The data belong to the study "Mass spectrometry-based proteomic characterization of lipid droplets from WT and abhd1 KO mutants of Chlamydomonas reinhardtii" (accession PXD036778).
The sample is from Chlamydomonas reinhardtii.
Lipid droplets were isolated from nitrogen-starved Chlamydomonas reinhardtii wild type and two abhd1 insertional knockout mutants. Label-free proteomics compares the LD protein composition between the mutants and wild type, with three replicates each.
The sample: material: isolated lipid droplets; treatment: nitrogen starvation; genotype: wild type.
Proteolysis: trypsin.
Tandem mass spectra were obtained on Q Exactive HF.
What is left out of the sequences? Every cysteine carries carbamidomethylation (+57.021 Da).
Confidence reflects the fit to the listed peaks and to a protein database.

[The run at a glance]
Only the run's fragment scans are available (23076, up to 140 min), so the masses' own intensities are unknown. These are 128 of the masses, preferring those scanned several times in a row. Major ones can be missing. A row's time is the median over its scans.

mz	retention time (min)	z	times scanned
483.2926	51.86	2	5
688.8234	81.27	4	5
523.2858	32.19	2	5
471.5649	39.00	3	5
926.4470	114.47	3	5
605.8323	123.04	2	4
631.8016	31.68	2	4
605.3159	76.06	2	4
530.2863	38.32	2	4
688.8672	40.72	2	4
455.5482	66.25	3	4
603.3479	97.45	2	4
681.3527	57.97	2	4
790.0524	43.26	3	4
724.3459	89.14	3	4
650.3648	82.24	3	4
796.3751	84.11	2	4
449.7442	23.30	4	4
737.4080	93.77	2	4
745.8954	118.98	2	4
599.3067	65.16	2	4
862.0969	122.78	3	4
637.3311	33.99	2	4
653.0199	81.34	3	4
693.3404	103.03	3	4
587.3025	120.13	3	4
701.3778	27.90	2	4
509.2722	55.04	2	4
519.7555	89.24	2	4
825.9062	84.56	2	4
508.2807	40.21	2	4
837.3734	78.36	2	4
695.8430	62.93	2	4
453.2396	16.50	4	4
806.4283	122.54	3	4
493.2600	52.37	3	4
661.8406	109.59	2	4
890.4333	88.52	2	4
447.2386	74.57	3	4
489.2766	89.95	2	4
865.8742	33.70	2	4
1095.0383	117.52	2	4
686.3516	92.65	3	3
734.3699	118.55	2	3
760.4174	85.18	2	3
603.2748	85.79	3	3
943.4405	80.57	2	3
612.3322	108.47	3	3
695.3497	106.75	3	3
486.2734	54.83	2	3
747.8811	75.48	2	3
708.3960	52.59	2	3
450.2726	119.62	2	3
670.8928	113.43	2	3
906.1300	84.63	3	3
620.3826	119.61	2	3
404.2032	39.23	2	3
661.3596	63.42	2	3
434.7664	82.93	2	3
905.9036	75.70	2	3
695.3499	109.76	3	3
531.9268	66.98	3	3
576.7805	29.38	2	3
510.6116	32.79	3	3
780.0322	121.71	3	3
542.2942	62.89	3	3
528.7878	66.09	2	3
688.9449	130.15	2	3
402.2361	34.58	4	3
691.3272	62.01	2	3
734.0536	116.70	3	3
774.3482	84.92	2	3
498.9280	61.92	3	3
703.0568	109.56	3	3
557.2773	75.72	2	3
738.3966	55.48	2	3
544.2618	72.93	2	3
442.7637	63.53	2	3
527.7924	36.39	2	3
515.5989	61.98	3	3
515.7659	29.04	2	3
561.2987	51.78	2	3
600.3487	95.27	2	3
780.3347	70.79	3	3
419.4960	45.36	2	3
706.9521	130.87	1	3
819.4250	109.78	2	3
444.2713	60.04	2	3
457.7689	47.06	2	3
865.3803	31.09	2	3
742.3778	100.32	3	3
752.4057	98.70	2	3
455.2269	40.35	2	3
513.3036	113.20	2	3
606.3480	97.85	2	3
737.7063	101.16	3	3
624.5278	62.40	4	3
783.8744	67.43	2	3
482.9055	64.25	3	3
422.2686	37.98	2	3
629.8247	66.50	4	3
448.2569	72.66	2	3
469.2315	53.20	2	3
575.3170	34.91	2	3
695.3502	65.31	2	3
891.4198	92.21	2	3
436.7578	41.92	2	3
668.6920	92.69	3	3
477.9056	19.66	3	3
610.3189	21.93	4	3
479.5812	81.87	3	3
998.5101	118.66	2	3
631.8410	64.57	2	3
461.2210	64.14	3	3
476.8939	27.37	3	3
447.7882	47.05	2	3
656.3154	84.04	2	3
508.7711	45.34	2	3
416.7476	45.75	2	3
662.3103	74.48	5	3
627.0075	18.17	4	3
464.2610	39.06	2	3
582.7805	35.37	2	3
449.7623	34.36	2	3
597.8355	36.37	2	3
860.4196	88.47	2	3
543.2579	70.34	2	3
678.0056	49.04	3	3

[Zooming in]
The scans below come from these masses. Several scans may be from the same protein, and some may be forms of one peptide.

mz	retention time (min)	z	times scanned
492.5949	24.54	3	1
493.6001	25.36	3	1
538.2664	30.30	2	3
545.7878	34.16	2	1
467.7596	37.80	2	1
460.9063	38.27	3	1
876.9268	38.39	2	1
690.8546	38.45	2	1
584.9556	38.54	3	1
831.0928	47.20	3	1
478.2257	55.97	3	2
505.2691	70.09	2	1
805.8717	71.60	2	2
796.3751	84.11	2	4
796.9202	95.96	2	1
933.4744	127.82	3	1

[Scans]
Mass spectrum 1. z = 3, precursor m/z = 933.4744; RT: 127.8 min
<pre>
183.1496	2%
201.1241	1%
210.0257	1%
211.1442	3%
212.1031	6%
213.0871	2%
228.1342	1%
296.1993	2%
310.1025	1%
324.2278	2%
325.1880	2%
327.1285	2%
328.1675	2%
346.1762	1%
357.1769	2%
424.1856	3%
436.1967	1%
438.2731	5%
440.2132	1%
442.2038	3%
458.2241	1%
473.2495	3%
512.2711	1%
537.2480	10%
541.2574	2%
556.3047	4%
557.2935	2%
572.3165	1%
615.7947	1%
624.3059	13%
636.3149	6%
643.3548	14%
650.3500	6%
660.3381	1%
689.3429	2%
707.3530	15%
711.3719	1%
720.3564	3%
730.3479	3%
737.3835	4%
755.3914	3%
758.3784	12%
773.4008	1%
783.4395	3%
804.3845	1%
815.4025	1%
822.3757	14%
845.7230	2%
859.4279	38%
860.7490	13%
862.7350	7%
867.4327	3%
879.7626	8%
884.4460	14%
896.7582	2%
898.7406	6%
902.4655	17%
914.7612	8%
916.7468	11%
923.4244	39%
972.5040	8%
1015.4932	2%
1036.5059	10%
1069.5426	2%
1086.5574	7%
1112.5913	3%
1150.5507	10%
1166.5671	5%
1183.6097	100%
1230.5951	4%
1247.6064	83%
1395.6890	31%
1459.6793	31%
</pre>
Peptide matches:
1. VTLENPTFPIINPDPNITDAVTNM[+15.9949]R 99%
From: NADH:ubiquinone oxidoreductase 20,9 kD-like subunit (CHLRE_06g267200v5, Q6UP28)
Fragment matches: y3 436.1967 | y4 537.2480 | y5 636.3149 | y6 707.3530 | y7 822.3757 | y8 923.4244 | y9 1036.5059 | y10 1150.5507 | y11 1247.6064 | y11²⁺ 624.3059 | y13 1459.6793 | y13²⁺ 730.3479 | b2 201.1241 | b5 557.2935 | b7 755.3914 | b8 902.4655 | b10 1112.5913 | y4-CH4SO 473.2495 | y5-CH4SO 572.3165 | y6-CH4SO 643.3548 | y6-H2O 689.3429 | y7-CH4SO 758.3784 | y8-CH4SO 859.4279 | y9-CH4SO 972.5040 | y10-CH4SO 1086.5574 | y11-CH4SO 1183.6097 | y11-NH3 1230.5951 | y11-NH3²⁺ 615.7947 | y13-CH4SO 1395.6890 | b3-H2O 296.1993 | b7-H2O 737.3835 | b8-H2O 884.4460 | internal PI-CO 183.1496 | internal PI 211.1442 | internal NP 212.1031 | internal PD 213.0871 | internal IN 228.1342 | internal PII 324.2278 | internal INP 325.1880 | internal NPD 327.1285 | internal PTF-H2O 328.1675 | internal PTF 346.1762 | internal LEN 357.1769 | internal NPDP 424.1856 | internal PIIN 438.2731 | internal INPD 440.2132 | internal TLEN 458.2241 | internal PNITD 541.2574 | internal PIINPD 650.3500

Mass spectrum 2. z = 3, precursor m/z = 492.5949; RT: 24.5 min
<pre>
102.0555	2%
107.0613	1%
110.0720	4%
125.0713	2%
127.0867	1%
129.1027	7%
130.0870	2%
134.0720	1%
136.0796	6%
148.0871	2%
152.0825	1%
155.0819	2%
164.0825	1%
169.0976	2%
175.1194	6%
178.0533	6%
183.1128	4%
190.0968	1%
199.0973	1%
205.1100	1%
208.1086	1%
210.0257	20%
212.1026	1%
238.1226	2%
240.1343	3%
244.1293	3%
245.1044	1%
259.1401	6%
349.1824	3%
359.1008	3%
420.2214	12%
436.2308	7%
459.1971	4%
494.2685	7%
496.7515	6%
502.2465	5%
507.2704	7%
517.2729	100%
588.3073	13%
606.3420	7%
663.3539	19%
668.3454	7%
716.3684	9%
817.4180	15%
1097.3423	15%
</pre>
Peptide matches:
1. AAGHVAVGPGAAPASSR 99%
From: Alpha-1,3-glucosyltransferase (CHLRE_09g414250v5, A0A2K3DFW7)
Fragment matches: y1 175.1194 | y3 349.1824 | y4 420.2214 | y5 517.2729 | y5²⁺ 259.1401 | y6 588.3073 | y8 716.3684 | b5 436.2308 | b6 507.2704 | b7 606.3420 | b8 663.3539 | b10 817.4180 | b2-H2O 125.0713 | internal GP-CO 127.0867 | internal GP 155.0819 | internal AP 169.0976 | internal GPG 212.1026 | internal AAP 240.1343 | Imm-H 110.0720

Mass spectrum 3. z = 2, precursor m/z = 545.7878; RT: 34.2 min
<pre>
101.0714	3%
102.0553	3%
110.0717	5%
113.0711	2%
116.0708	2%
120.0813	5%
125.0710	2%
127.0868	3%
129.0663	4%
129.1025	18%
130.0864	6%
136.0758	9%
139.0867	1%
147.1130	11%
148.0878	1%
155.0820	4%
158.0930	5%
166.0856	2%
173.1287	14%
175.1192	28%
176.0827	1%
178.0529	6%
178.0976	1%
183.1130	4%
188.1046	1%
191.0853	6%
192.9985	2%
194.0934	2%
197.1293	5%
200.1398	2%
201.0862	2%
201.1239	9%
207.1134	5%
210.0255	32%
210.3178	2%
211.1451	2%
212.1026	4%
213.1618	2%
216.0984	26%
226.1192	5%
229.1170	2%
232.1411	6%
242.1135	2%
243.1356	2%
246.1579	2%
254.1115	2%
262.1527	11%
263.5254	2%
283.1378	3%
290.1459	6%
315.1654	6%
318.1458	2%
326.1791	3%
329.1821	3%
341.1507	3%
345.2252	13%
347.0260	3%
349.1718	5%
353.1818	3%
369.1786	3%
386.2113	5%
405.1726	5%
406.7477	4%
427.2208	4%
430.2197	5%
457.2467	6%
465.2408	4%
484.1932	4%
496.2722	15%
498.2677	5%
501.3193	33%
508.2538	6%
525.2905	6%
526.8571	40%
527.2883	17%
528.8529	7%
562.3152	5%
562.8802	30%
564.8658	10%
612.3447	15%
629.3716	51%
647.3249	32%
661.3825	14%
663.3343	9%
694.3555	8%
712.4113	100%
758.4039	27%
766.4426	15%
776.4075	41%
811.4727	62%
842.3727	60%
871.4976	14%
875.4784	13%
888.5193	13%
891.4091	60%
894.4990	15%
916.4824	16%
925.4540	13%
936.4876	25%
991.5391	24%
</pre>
Peptide matches:
1. TNVM[+15.9949]QGVLGR 99%
From: SAC domain-containing protein (CHLRE_09g388750v5, A0A2K3DDN4)
Fragment matches: y1 175.1192 | y2 232.1411 | y3 345.2252 | y5 501.3193 | y6 629.3716 | y7 776.4075 | y8 875.4784 | b2 216.0984 | b3 315.1654 | y1-NH3 158.0930 | y6-NH3 612.3447 | y7-CH4SO 712.4113 | a2 188.1046 | Imm-Q 101.0714

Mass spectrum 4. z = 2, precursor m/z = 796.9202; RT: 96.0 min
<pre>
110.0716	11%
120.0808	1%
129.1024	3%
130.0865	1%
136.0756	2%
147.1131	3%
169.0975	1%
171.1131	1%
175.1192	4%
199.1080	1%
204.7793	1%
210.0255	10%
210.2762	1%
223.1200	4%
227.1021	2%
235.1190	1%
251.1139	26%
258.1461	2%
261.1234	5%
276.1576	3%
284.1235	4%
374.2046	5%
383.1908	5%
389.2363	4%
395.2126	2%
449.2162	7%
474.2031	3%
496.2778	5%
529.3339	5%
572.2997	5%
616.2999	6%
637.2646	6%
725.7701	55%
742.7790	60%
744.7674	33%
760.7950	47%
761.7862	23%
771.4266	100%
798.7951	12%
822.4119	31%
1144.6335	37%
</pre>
Peptide matches:
1. [+42.0106]-AHPTPYLPEGVLEK 90%
From: TLC domain-containing protein (CHLRE_08g358531v5, A0A2K3DG53)
Fragment matches: y1 147.1131 | y2 276.1576 | y3 389.2363 | y7 771.4266 | y10 1144.6335 | b2 251.1139 | b4 449.2162 | b7 822.4119 | y1-H2O 129.1024 | y1-NH3 130.0865 | y2-H2O 258.1461 | a2 223.1200 | internal PT-CO 171.1131 | internal PT 199.1080 | internal PE 227.1021 | internal HP 235.1190 | internal PY 261.1234 | internal PEG 284.1235 | internal PEGV 383.1908 | internal PEGVL 496.2778 | Imm-H 110.0716 | Imm-Y 136.0756

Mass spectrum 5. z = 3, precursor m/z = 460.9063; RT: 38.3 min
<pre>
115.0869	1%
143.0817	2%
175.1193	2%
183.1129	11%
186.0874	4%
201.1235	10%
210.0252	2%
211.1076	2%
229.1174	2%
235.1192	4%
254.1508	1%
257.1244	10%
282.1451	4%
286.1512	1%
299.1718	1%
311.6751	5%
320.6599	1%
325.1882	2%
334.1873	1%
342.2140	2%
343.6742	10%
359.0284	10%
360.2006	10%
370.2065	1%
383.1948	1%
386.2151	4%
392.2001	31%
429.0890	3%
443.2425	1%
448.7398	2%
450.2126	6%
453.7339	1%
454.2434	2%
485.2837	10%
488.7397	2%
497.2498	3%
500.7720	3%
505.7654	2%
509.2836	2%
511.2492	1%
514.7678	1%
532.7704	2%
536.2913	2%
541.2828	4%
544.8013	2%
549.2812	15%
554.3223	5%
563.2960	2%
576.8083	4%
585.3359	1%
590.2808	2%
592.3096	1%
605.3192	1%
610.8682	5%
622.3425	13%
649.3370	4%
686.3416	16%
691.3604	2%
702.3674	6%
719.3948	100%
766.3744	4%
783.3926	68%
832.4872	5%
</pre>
Peptide matches:
1. EVAANLPHVM[+15.9949]QR 99%
From: NADH:ubiquinone oxidoreductase 20,9 kD-like subunit (CHLRE_06g267200v5, Q6UP28)
Fragment matches: y1 175.1193 | y3 450.2126 | y4 549.2812 | y5 686.3416 | y5²⁺ 343.6742 | y6 783.3926 | y6²⁺ 392.2001 | y7²⁺ 448.7398 | y8²⁺ 505.7654 | y9²⁺ 541.2828 | b2 229.1174 | y2-NH3 286.1512 | y3-CH4SO 386.2151 | y4-CH4SO 485.2837 | y5-CH4SO 622.3425 | y5-CH4SO²⁺ 311.6751 | y6-CH4SO 719.3948 | y6-NH3 766.3744 | y6-CH4SO²⁺ 360.2006 | y8-NH3²⁺ 497.2498 | y9-CH4SO²⁺ 509.2836 | y9-NH3²⁺ 532.7704 | b2-H2O 211.1076 | b3-H2O 282.1451 | a2 201.1235 | internal AA-CO 115.0869 | internal AA 143.0817 | internal AN 186.0874 | internal PH 235.1192 | internal AAN 257.1244 | internal ANL 299.1718 | internal NLP 325.1882 | internal PHV 334.1873 | internal AANL 370.2065

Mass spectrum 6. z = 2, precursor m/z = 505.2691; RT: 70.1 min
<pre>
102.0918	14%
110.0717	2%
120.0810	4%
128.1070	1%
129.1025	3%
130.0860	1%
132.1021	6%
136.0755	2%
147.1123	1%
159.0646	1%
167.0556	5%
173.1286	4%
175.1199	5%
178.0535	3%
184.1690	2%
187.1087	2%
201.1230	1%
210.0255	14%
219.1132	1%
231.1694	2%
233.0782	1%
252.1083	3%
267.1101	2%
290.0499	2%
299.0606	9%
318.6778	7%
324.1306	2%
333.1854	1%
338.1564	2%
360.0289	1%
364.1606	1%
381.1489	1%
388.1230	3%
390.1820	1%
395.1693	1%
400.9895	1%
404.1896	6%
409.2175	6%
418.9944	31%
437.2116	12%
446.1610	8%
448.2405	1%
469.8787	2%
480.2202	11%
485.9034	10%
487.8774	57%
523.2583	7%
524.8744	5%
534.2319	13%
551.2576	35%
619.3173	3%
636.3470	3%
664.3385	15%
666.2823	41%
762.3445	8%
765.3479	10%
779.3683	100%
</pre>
Peptide matches: unknown

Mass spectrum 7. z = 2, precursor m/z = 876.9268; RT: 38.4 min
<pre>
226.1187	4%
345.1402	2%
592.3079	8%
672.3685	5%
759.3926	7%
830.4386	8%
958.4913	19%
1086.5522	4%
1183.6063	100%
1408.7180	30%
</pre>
Peptide matches:
1. SEQPQPQGAASPSALER 90%
From: AB hydrolase-1 domain-containing protein (CHLRE_12g532200v5, A0A2K3D4X5)
Fragment matches: y6 672.3685 | y7 759.3926 | y8 830.4386 | y10 958.4913 | y11 1086.5522 | y12 1183.6063 | y12²⁺ 592.3079 | y14 1408.7180 | b3 345.1402 | internal QP 226.1187

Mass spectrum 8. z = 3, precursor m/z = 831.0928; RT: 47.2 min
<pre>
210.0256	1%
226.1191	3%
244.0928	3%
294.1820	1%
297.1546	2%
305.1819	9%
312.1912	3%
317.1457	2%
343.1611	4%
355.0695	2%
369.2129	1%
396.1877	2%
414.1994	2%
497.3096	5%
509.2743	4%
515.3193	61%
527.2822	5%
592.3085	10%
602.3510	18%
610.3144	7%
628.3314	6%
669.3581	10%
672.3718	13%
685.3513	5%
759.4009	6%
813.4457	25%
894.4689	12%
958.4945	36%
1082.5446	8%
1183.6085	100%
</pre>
Peptide matches:
1. ENVAPVKSEQPQPQGAASPSALER isolated at M+1 90%
From: AB hydrolase-1 domain-containing protein (CHLRE_12g532200v5, A0A2K3D4X5)
Fragment matches: y6 672.3718 | y7 759.4009 | y10 958.4945 | y12 1183.6085 | y12²⁺ 592.3085 | b2 244.0928 | b3 343.1611 | b4 414.1994 | b6 610.3144 | b10 1082.5446 | b4-H2O 396.1877 | internal QP 226.1191 | internal PSAL 369.2129 | internal PVKSEQ 669.3581

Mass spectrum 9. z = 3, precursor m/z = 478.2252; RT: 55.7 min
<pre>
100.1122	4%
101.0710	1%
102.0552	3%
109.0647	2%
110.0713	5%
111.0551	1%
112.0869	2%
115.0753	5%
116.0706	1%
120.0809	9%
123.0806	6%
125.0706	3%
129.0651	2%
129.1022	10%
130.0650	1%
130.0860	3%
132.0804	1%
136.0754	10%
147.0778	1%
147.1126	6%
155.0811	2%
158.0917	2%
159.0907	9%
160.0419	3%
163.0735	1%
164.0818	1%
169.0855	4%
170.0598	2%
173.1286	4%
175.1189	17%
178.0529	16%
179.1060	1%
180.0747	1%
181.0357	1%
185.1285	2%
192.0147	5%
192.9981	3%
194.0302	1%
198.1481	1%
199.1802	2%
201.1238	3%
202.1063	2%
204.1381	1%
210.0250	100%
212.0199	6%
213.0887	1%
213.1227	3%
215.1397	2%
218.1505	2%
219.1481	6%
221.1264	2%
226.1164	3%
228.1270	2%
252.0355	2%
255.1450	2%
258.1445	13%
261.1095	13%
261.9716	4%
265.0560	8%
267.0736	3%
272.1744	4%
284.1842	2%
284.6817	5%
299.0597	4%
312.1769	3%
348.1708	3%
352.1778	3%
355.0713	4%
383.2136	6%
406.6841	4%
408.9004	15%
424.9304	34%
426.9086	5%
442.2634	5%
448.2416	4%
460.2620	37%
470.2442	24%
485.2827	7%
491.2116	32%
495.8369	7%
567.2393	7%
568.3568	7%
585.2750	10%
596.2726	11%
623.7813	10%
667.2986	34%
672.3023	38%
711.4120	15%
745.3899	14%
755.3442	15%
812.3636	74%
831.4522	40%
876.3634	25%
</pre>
Peptide matches:
1. SGLLWGM[+15.9949]SDSAHR 99%
From: NADH:ubiquinone oxidoreductase 20,9 kD-like subunit (CHLRE_06g267200v5, Q6UP28)
Fragment matches: y1 175.1189 | y2 312.1769 | y3 383.2136 | y4 470.2442 | y5 585.2750 | y6 672.3023 | y8 876.3634 | b3 258.1445 | y1-NH3 158.0917 | y7-CH4SO 755.3442 | y8-CH4SO 812.3636 | Imm-H 110.0713 | Imm-R-NH3 112.0869 | Imm-W 159.0907

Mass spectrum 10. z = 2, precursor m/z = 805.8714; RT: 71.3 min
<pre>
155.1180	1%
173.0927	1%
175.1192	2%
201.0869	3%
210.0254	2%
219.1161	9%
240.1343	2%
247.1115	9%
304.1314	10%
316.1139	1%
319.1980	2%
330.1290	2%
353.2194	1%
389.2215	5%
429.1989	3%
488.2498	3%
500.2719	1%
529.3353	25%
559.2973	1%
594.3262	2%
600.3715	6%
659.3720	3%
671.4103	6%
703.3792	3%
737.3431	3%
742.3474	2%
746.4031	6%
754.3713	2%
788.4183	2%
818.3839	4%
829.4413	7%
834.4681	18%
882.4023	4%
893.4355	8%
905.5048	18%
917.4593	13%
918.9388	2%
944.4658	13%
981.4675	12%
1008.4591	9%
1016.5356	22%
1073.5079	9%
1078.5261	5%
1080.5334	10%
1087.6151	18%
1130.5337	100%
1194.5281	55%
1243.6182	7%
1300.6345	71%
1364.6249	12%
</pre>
Peptide matches:
1. M[+15.9949]VGIGEDM[+15.9949]SELIER 99%
From: Uncharacterized protein (CHLRE_17g705900v5, A8IRD3)
Fragment matches: y1 175.1192 | y5 659.3720 | y6 746.4031 | y7 893.4355 | y8 1008.4591 | y10 1194.5281 | y12 1364.6249 | b2 247.1115 | b3 304.1314 | y7-CH4SO 829.4413 | y8-CH4SO 944.4658 | y9-CH4SO 1073.5079 | y10-CH4SO 1130.5337 | y11-CH4SO 1243.6182 | y12-CH4SO 1300.6345 | b3-CH4SO 240.1343 | b4-CH4SO 353.2194 | a2 219.1161

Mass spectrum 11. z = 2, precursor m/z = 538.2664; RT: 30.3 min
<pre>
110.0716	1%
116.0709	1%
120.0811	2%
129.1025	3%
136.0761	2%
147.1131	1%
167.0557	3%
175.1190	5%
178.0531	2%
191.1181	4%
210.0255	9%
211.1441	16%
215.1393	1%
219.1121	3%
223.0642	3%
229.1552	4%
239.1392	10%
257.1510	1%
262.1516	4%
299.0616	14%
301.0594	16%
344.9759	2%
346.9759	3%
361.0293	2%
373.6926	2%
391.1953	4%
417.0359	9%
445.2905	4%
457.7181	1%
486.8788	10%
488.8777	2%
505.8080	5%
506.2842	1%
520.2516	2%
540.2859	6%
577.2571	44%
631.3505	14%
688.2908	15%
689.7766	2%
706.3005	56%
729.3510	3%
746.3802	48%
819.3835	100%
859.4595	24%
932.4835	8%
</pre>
Peptide matches: unknown

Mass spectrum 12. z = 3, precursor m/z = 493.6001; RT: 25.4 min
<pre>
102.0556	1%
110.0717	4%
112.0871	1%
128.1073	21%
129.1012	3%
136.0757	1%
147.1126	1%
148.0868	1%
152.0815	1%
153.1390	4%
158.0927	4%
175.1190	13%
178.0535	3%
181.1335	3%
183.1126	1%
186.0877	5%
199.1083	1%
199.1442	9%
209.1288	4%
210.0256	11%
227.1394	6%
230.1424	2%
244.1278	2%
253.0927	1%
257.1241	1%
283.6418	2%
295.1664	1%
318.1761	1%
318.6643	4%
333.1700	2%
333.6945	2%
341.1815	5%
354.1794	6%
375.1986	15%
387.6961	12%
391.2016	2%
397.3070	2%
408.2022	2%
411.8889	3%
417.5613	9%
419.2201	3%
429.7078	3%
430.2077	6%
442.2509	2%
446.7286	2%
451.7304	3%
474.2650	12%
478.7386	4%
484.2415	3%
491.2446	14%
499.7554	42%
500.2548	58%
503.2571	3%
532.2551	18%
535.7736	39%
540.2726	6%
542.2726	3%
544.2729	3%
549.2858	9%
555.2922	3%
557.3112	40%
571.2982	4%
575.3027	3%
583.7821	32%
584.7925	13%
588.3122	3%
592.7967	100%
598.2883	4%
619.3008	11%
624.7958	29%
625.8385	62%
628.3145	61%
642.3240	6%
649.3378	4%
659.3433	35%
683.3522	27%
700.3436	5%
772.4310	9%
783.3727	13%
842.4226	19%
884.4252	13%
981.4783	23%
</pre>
Peptide matches:
1. LDHNRALGQVAER 99%
From: Malate dehydrogenase (CHLRE_02g145800v5, A0A2K3E3Q0)
Fragment matches: y1 175.1190 | y3 375.1986 | y4 474.2650 | y6 659.3433 | y7 772.4310 | y10²⁺ 557.3112 | y11²⁺ 625.8385 | y11³⁺ 417.5613 | y12²⁺ 683.3522 | b5²⁺ 318.6643 | b6²⁺ 354.1794 | b9²⁺ 503.2571 | b11²⁺ 588.3122 | y1-NH3 158.0927 | y6-NH3 642.3240 | b5-NH3 619.3008 | Imm-E 102.0556 | Imm-H 110.0717 | Imm-R-NH3 112.0871

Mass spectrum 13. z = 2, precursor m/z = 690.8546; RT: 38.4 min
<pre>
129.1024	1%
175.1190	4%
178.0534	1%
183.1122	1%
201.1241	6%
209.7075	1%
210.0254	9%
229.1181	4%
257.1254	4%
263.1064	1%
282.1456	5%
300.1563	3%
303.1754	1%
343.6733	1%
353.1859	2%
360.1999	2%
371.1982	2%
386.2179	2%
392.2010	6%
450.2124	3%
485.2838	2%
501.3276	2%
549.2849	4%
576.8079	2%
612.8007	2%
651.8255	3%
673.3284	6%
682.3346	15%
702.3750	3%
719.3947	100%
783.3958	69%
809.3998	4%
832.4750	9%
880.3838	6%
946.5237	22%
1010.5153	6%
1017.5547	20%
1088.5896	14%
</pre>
The same neutral mass as scan 5, in a different charge state and at about the same time. Recurring here: that scan's b2, y1, y3, y4, y6 and y6²⁺.
Peptide matches:
1. EVAANLPHVM[+15.9949]QR 99%
From: NADH:ubiquinone oxidoreductase 20,9 kD-like subunit (CHLRE_06g267200v5, Q6UP28)
Fragment matches: y1 175.1190 | y2 303.1754 | y3 450.2124 | y4 549.2849 | y6 783.3958 | y6²⁺ 392.2010 | y8 1010.5153 | y10²⁺ 576.8079 | b2 229.1181 | b3 300.1563 | b4 371.1982 | y3-CH4SO 386.2179 | y4-CH4SO 485.2838 | y6-CH4SO 719.3947 | y6-CH4SO²⁺ 360.1999 | y7-CH4SO 832.4750 | y8-CH4SO 946.5237 | y9-CH4SO 1017.5547 | b3-H2O 282.1456 | b4-H2O 353.1859 | a2 201.1241 | parent-NH3²⁺ 682.3346 | internal AAN 257.1254

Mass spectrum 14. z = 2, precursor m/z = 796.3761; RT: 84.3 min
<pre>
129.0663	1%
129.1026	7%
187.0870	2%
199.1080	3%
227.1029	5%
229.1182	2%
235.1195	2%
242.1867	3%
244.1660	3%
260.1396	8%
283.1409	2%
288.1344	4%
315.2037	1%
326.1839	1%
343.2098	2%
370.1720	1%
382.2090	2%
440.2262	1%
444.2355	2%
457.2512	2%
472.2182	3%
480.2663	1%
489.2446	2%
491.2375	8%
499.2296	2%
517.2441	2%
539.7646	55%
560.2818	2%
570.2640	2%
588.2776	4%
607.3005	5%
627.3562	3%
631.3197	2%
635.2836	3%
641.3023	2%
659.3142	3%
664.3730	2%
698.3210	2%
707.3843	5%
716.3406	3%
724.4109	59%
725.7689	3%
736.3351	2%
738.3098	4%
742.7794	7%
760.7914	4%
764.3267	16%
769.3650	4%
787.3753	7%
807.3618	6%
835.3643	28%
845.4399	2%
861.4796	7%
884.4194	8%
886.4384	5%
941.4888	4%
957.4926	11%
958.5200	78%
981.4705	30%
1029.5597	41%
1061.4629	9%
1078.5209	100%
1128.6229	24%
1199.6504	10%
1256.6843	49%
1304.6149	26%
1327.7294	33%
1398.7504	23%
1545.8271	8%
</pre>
Peptide matches:
1. TWPEPPNYYEAPK 99%
From: NADH:ubiquinone oxidoreductase 20,9 kD-like subunit (CHLRE_06g267200v5, Q6UP28)
Fragment matches: y2 244.1660 | y3 315.2037 | y7 884.4194 | y8 981.4705 | y8²⁺ 491.2375 | y9 1078.5209 | y9²⁺ 539.7646 | y11 1304.6149 | b2 288.1344 | y1-H2O 129.1026 | a2 260.1396 | parent-H2O²⁺ 787.3753 | internal PPNY 472.2182 | internal PPNYY 635.2836 | internal PNYYEA 738.3098 | internal PPNYYE 764.3267

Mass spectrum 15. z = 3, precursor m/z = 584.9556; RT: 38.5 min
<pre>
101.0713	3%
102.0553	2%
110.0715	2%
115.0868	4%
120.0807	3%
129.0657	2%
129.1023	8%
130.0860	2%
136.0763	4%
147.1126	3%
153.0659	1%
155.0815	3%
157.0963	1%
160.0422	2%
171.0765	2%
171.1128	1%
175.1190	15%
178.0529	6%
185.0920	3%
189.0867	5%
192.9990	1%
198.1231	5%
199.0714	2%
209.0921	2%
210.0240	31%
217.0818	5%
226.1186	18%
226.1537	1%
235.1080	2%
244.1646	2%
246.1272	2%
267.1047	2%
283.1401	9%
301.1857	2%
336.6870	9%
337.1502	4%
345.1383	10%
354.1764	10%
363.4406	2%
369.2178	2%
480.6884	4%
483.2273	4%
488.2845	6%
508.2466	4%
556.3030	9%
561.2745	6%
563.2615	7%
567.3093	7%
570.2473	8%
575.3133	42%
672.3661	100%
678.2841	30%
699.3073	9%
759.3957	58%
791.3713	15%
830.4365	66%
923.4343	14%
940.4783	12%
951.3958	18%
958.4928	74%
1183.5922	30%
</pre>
The same neutral mass as scan 7, at another charge and at about the same time. Shared peaks include scan 7's b3, y6, y7, y8, y10 and y12.
Peptide matches:
1. SEQPQPQGAASPSALER 99%
From: AB hydrolase-1 domain-containing protein (CHLRE_12g532200v5, A0A2K3D4X5)
Fragment matches: y1 175.1190 | y4 488.2845 | y5 575.3133 | y6 672.3661 | y6²⁺ 336.6870 | y7 759.3957 | y8 830.4365 | y10 958.4928 | y12 1183.5922 | b2 217.0818 | b3 345.1383 | b5 570.2473 | b9 923.4343 | y10-H2O 940.4783 | b2-H2O 199.0714 | a2 189.0867 | internal GA 129.0657 | internal SP-CO 157.0963 | internal SP 185.0920 | internal QP-CO 198.1231 | internal QP 226.1186 | internal PQG 283.1401 | internal QPQ 354.1764 | internal PQPQG 508.2466 | Imm-Q 101.0713 | Imm-E 102.0553
Another precursor seems to contribute: TNCIDCLDR (2+, m/z 583.75): y4 563.2615 | y5 678.2841 | y6 791.3713 | y7 951.3958

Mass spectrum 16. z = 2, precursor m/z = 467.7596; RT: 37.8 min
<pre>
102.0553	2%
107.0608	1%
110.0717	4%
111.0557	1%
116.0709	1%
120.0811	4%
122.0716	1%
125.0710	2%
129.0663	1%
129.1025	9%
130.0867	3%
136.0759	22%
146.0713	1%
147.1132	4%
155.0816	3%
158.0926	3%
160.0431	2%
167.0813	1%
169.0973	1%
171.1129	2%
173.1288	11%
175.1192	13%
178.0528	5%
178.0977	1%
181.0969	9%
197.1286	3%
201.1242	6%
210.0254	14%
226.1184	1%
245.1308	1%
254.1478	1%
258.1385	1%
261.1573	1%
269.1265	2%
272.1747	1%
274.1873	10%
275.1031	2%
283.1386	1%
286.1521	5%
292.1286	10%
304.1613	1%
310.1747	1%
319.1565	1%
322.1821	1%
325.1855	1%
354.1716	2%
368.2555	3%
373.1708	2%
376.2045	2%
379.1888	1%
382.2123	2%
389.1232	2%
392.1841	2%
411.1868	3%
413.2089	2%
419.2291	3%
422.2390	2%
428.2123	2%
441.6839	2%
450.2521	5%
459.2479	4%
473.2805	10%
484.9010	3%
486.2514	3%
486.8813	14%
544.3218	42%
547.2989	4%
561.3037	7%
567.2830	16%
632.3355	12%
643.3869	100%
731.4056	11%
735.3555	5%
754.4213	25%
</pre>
Peptide matches:
1. YQVAGLQR 98%
From: Mitochondrial carrier protein (CHLRE_03g200543v5, A0A2K3DZJ4)
Fragment matches: y1 175.1192 | y4 473.2805 | y5 544.3218 | y6 643.3869 | b2 292.1286 | b6 632.3355 | y1-NH3 158.0926 | y2-NH3 286.1521 | y7-NH3 754.4213 | b2-NH3 275.1031 | parent-NH3²⁺ 459.2479 | internal AG 129.0663 | internal VA 171.1129 | Imm-Y 136.0759

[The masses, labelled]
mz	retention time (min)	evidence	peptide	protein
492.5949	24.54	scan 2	AAGHVAVGPGAAPASSR	Alpha-1,3-glucosyltransferase (A0A2K3DFW7)
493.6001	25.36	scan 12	LDHNRALGQVAER	Malate dehydrogenase (A0A2K3E3Q0)
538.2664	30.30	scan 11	unknown	-
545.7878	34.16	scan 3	TNVM[+15.9949]QGVLGR	SAC domain-containing protein (A0A2K3DDN4)
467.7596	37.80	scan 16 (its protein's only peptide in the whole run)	YQVAGLQR	Mitochondrial carrier protein (A0A2K3DZJ4) (rests on one peptide)
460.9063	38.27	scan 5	EVAANLPHVM[+15.9949]QR	NADH:ubiquinone oxidoreductase 20,9 kD-like subunit (Q6UP28)
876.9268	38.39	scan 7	SEQPQPQGAASPSALER	AB hydrolase-1 domain-containing protein (A0A2K3D4X5)
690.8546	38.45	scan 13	EVAANLPHVM[+15.9949]QR	NADH:ubiquinone oxidoreductase 20,9 kD-like subunit (Q6UP28)
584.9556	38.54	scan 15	SEQPQPQGAASPSALER	AB hydrolase-1 domain-containing protein (A0A2K3D4X5)
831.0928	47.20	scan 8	ENVAPVKSEQPQPQGAASPSALER isolated at M+1	AB hydrolase-1 domain-containing protein (A0A2K3D4X5)
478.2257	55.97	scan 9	SGLLWGM[+15.9949]SDSAHR	NADH:ubiquinone oxidoreductase 20,9 kD-like subunit (Q6UP28)
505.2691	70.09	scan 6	unknown	-
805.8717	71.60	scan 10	M[+15.9949]VGIGEDM[+15.9949]SELIER	Uncharacterized protein (A8IRD3)
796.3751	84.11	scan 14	TWPEPPNYYEAPK	NADH:ubiquinone oxidoreductase 20,9 kD-like subunit (Q6UP28)
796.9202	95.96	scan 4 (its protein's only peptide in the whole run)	[+42.0106]-AHPTPYLPEGVLEK	TLC domain-containing protein (A0A2K3DG53) (rests on one peptide)
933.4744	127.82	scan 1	VTLENPTFPIINPDPNITDAVTNM[+15.9949]R	NADH:ubiquinone oxidoreductase 20,9 kD-like subunit (Q6UP28)

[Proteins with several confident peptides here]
- Scans 1, 5, 9, 13 and 14: 4 peptides of NADH:ubiquinone oxidoreductase 20,9 kD-like subunit (CHLRE_06g267200v5, Q6UP28). These scans cover residues 2-14, 19-43, 85-97 and 107-118 of its 121 residues.
- Scans 7, 8 and 15: 2 peptides of AB hydrolase-1 domain-containing protein (CHLRE_12g532200v5, A0A2K3D4X5). These scans cover residues 475-498 of its 668 residues.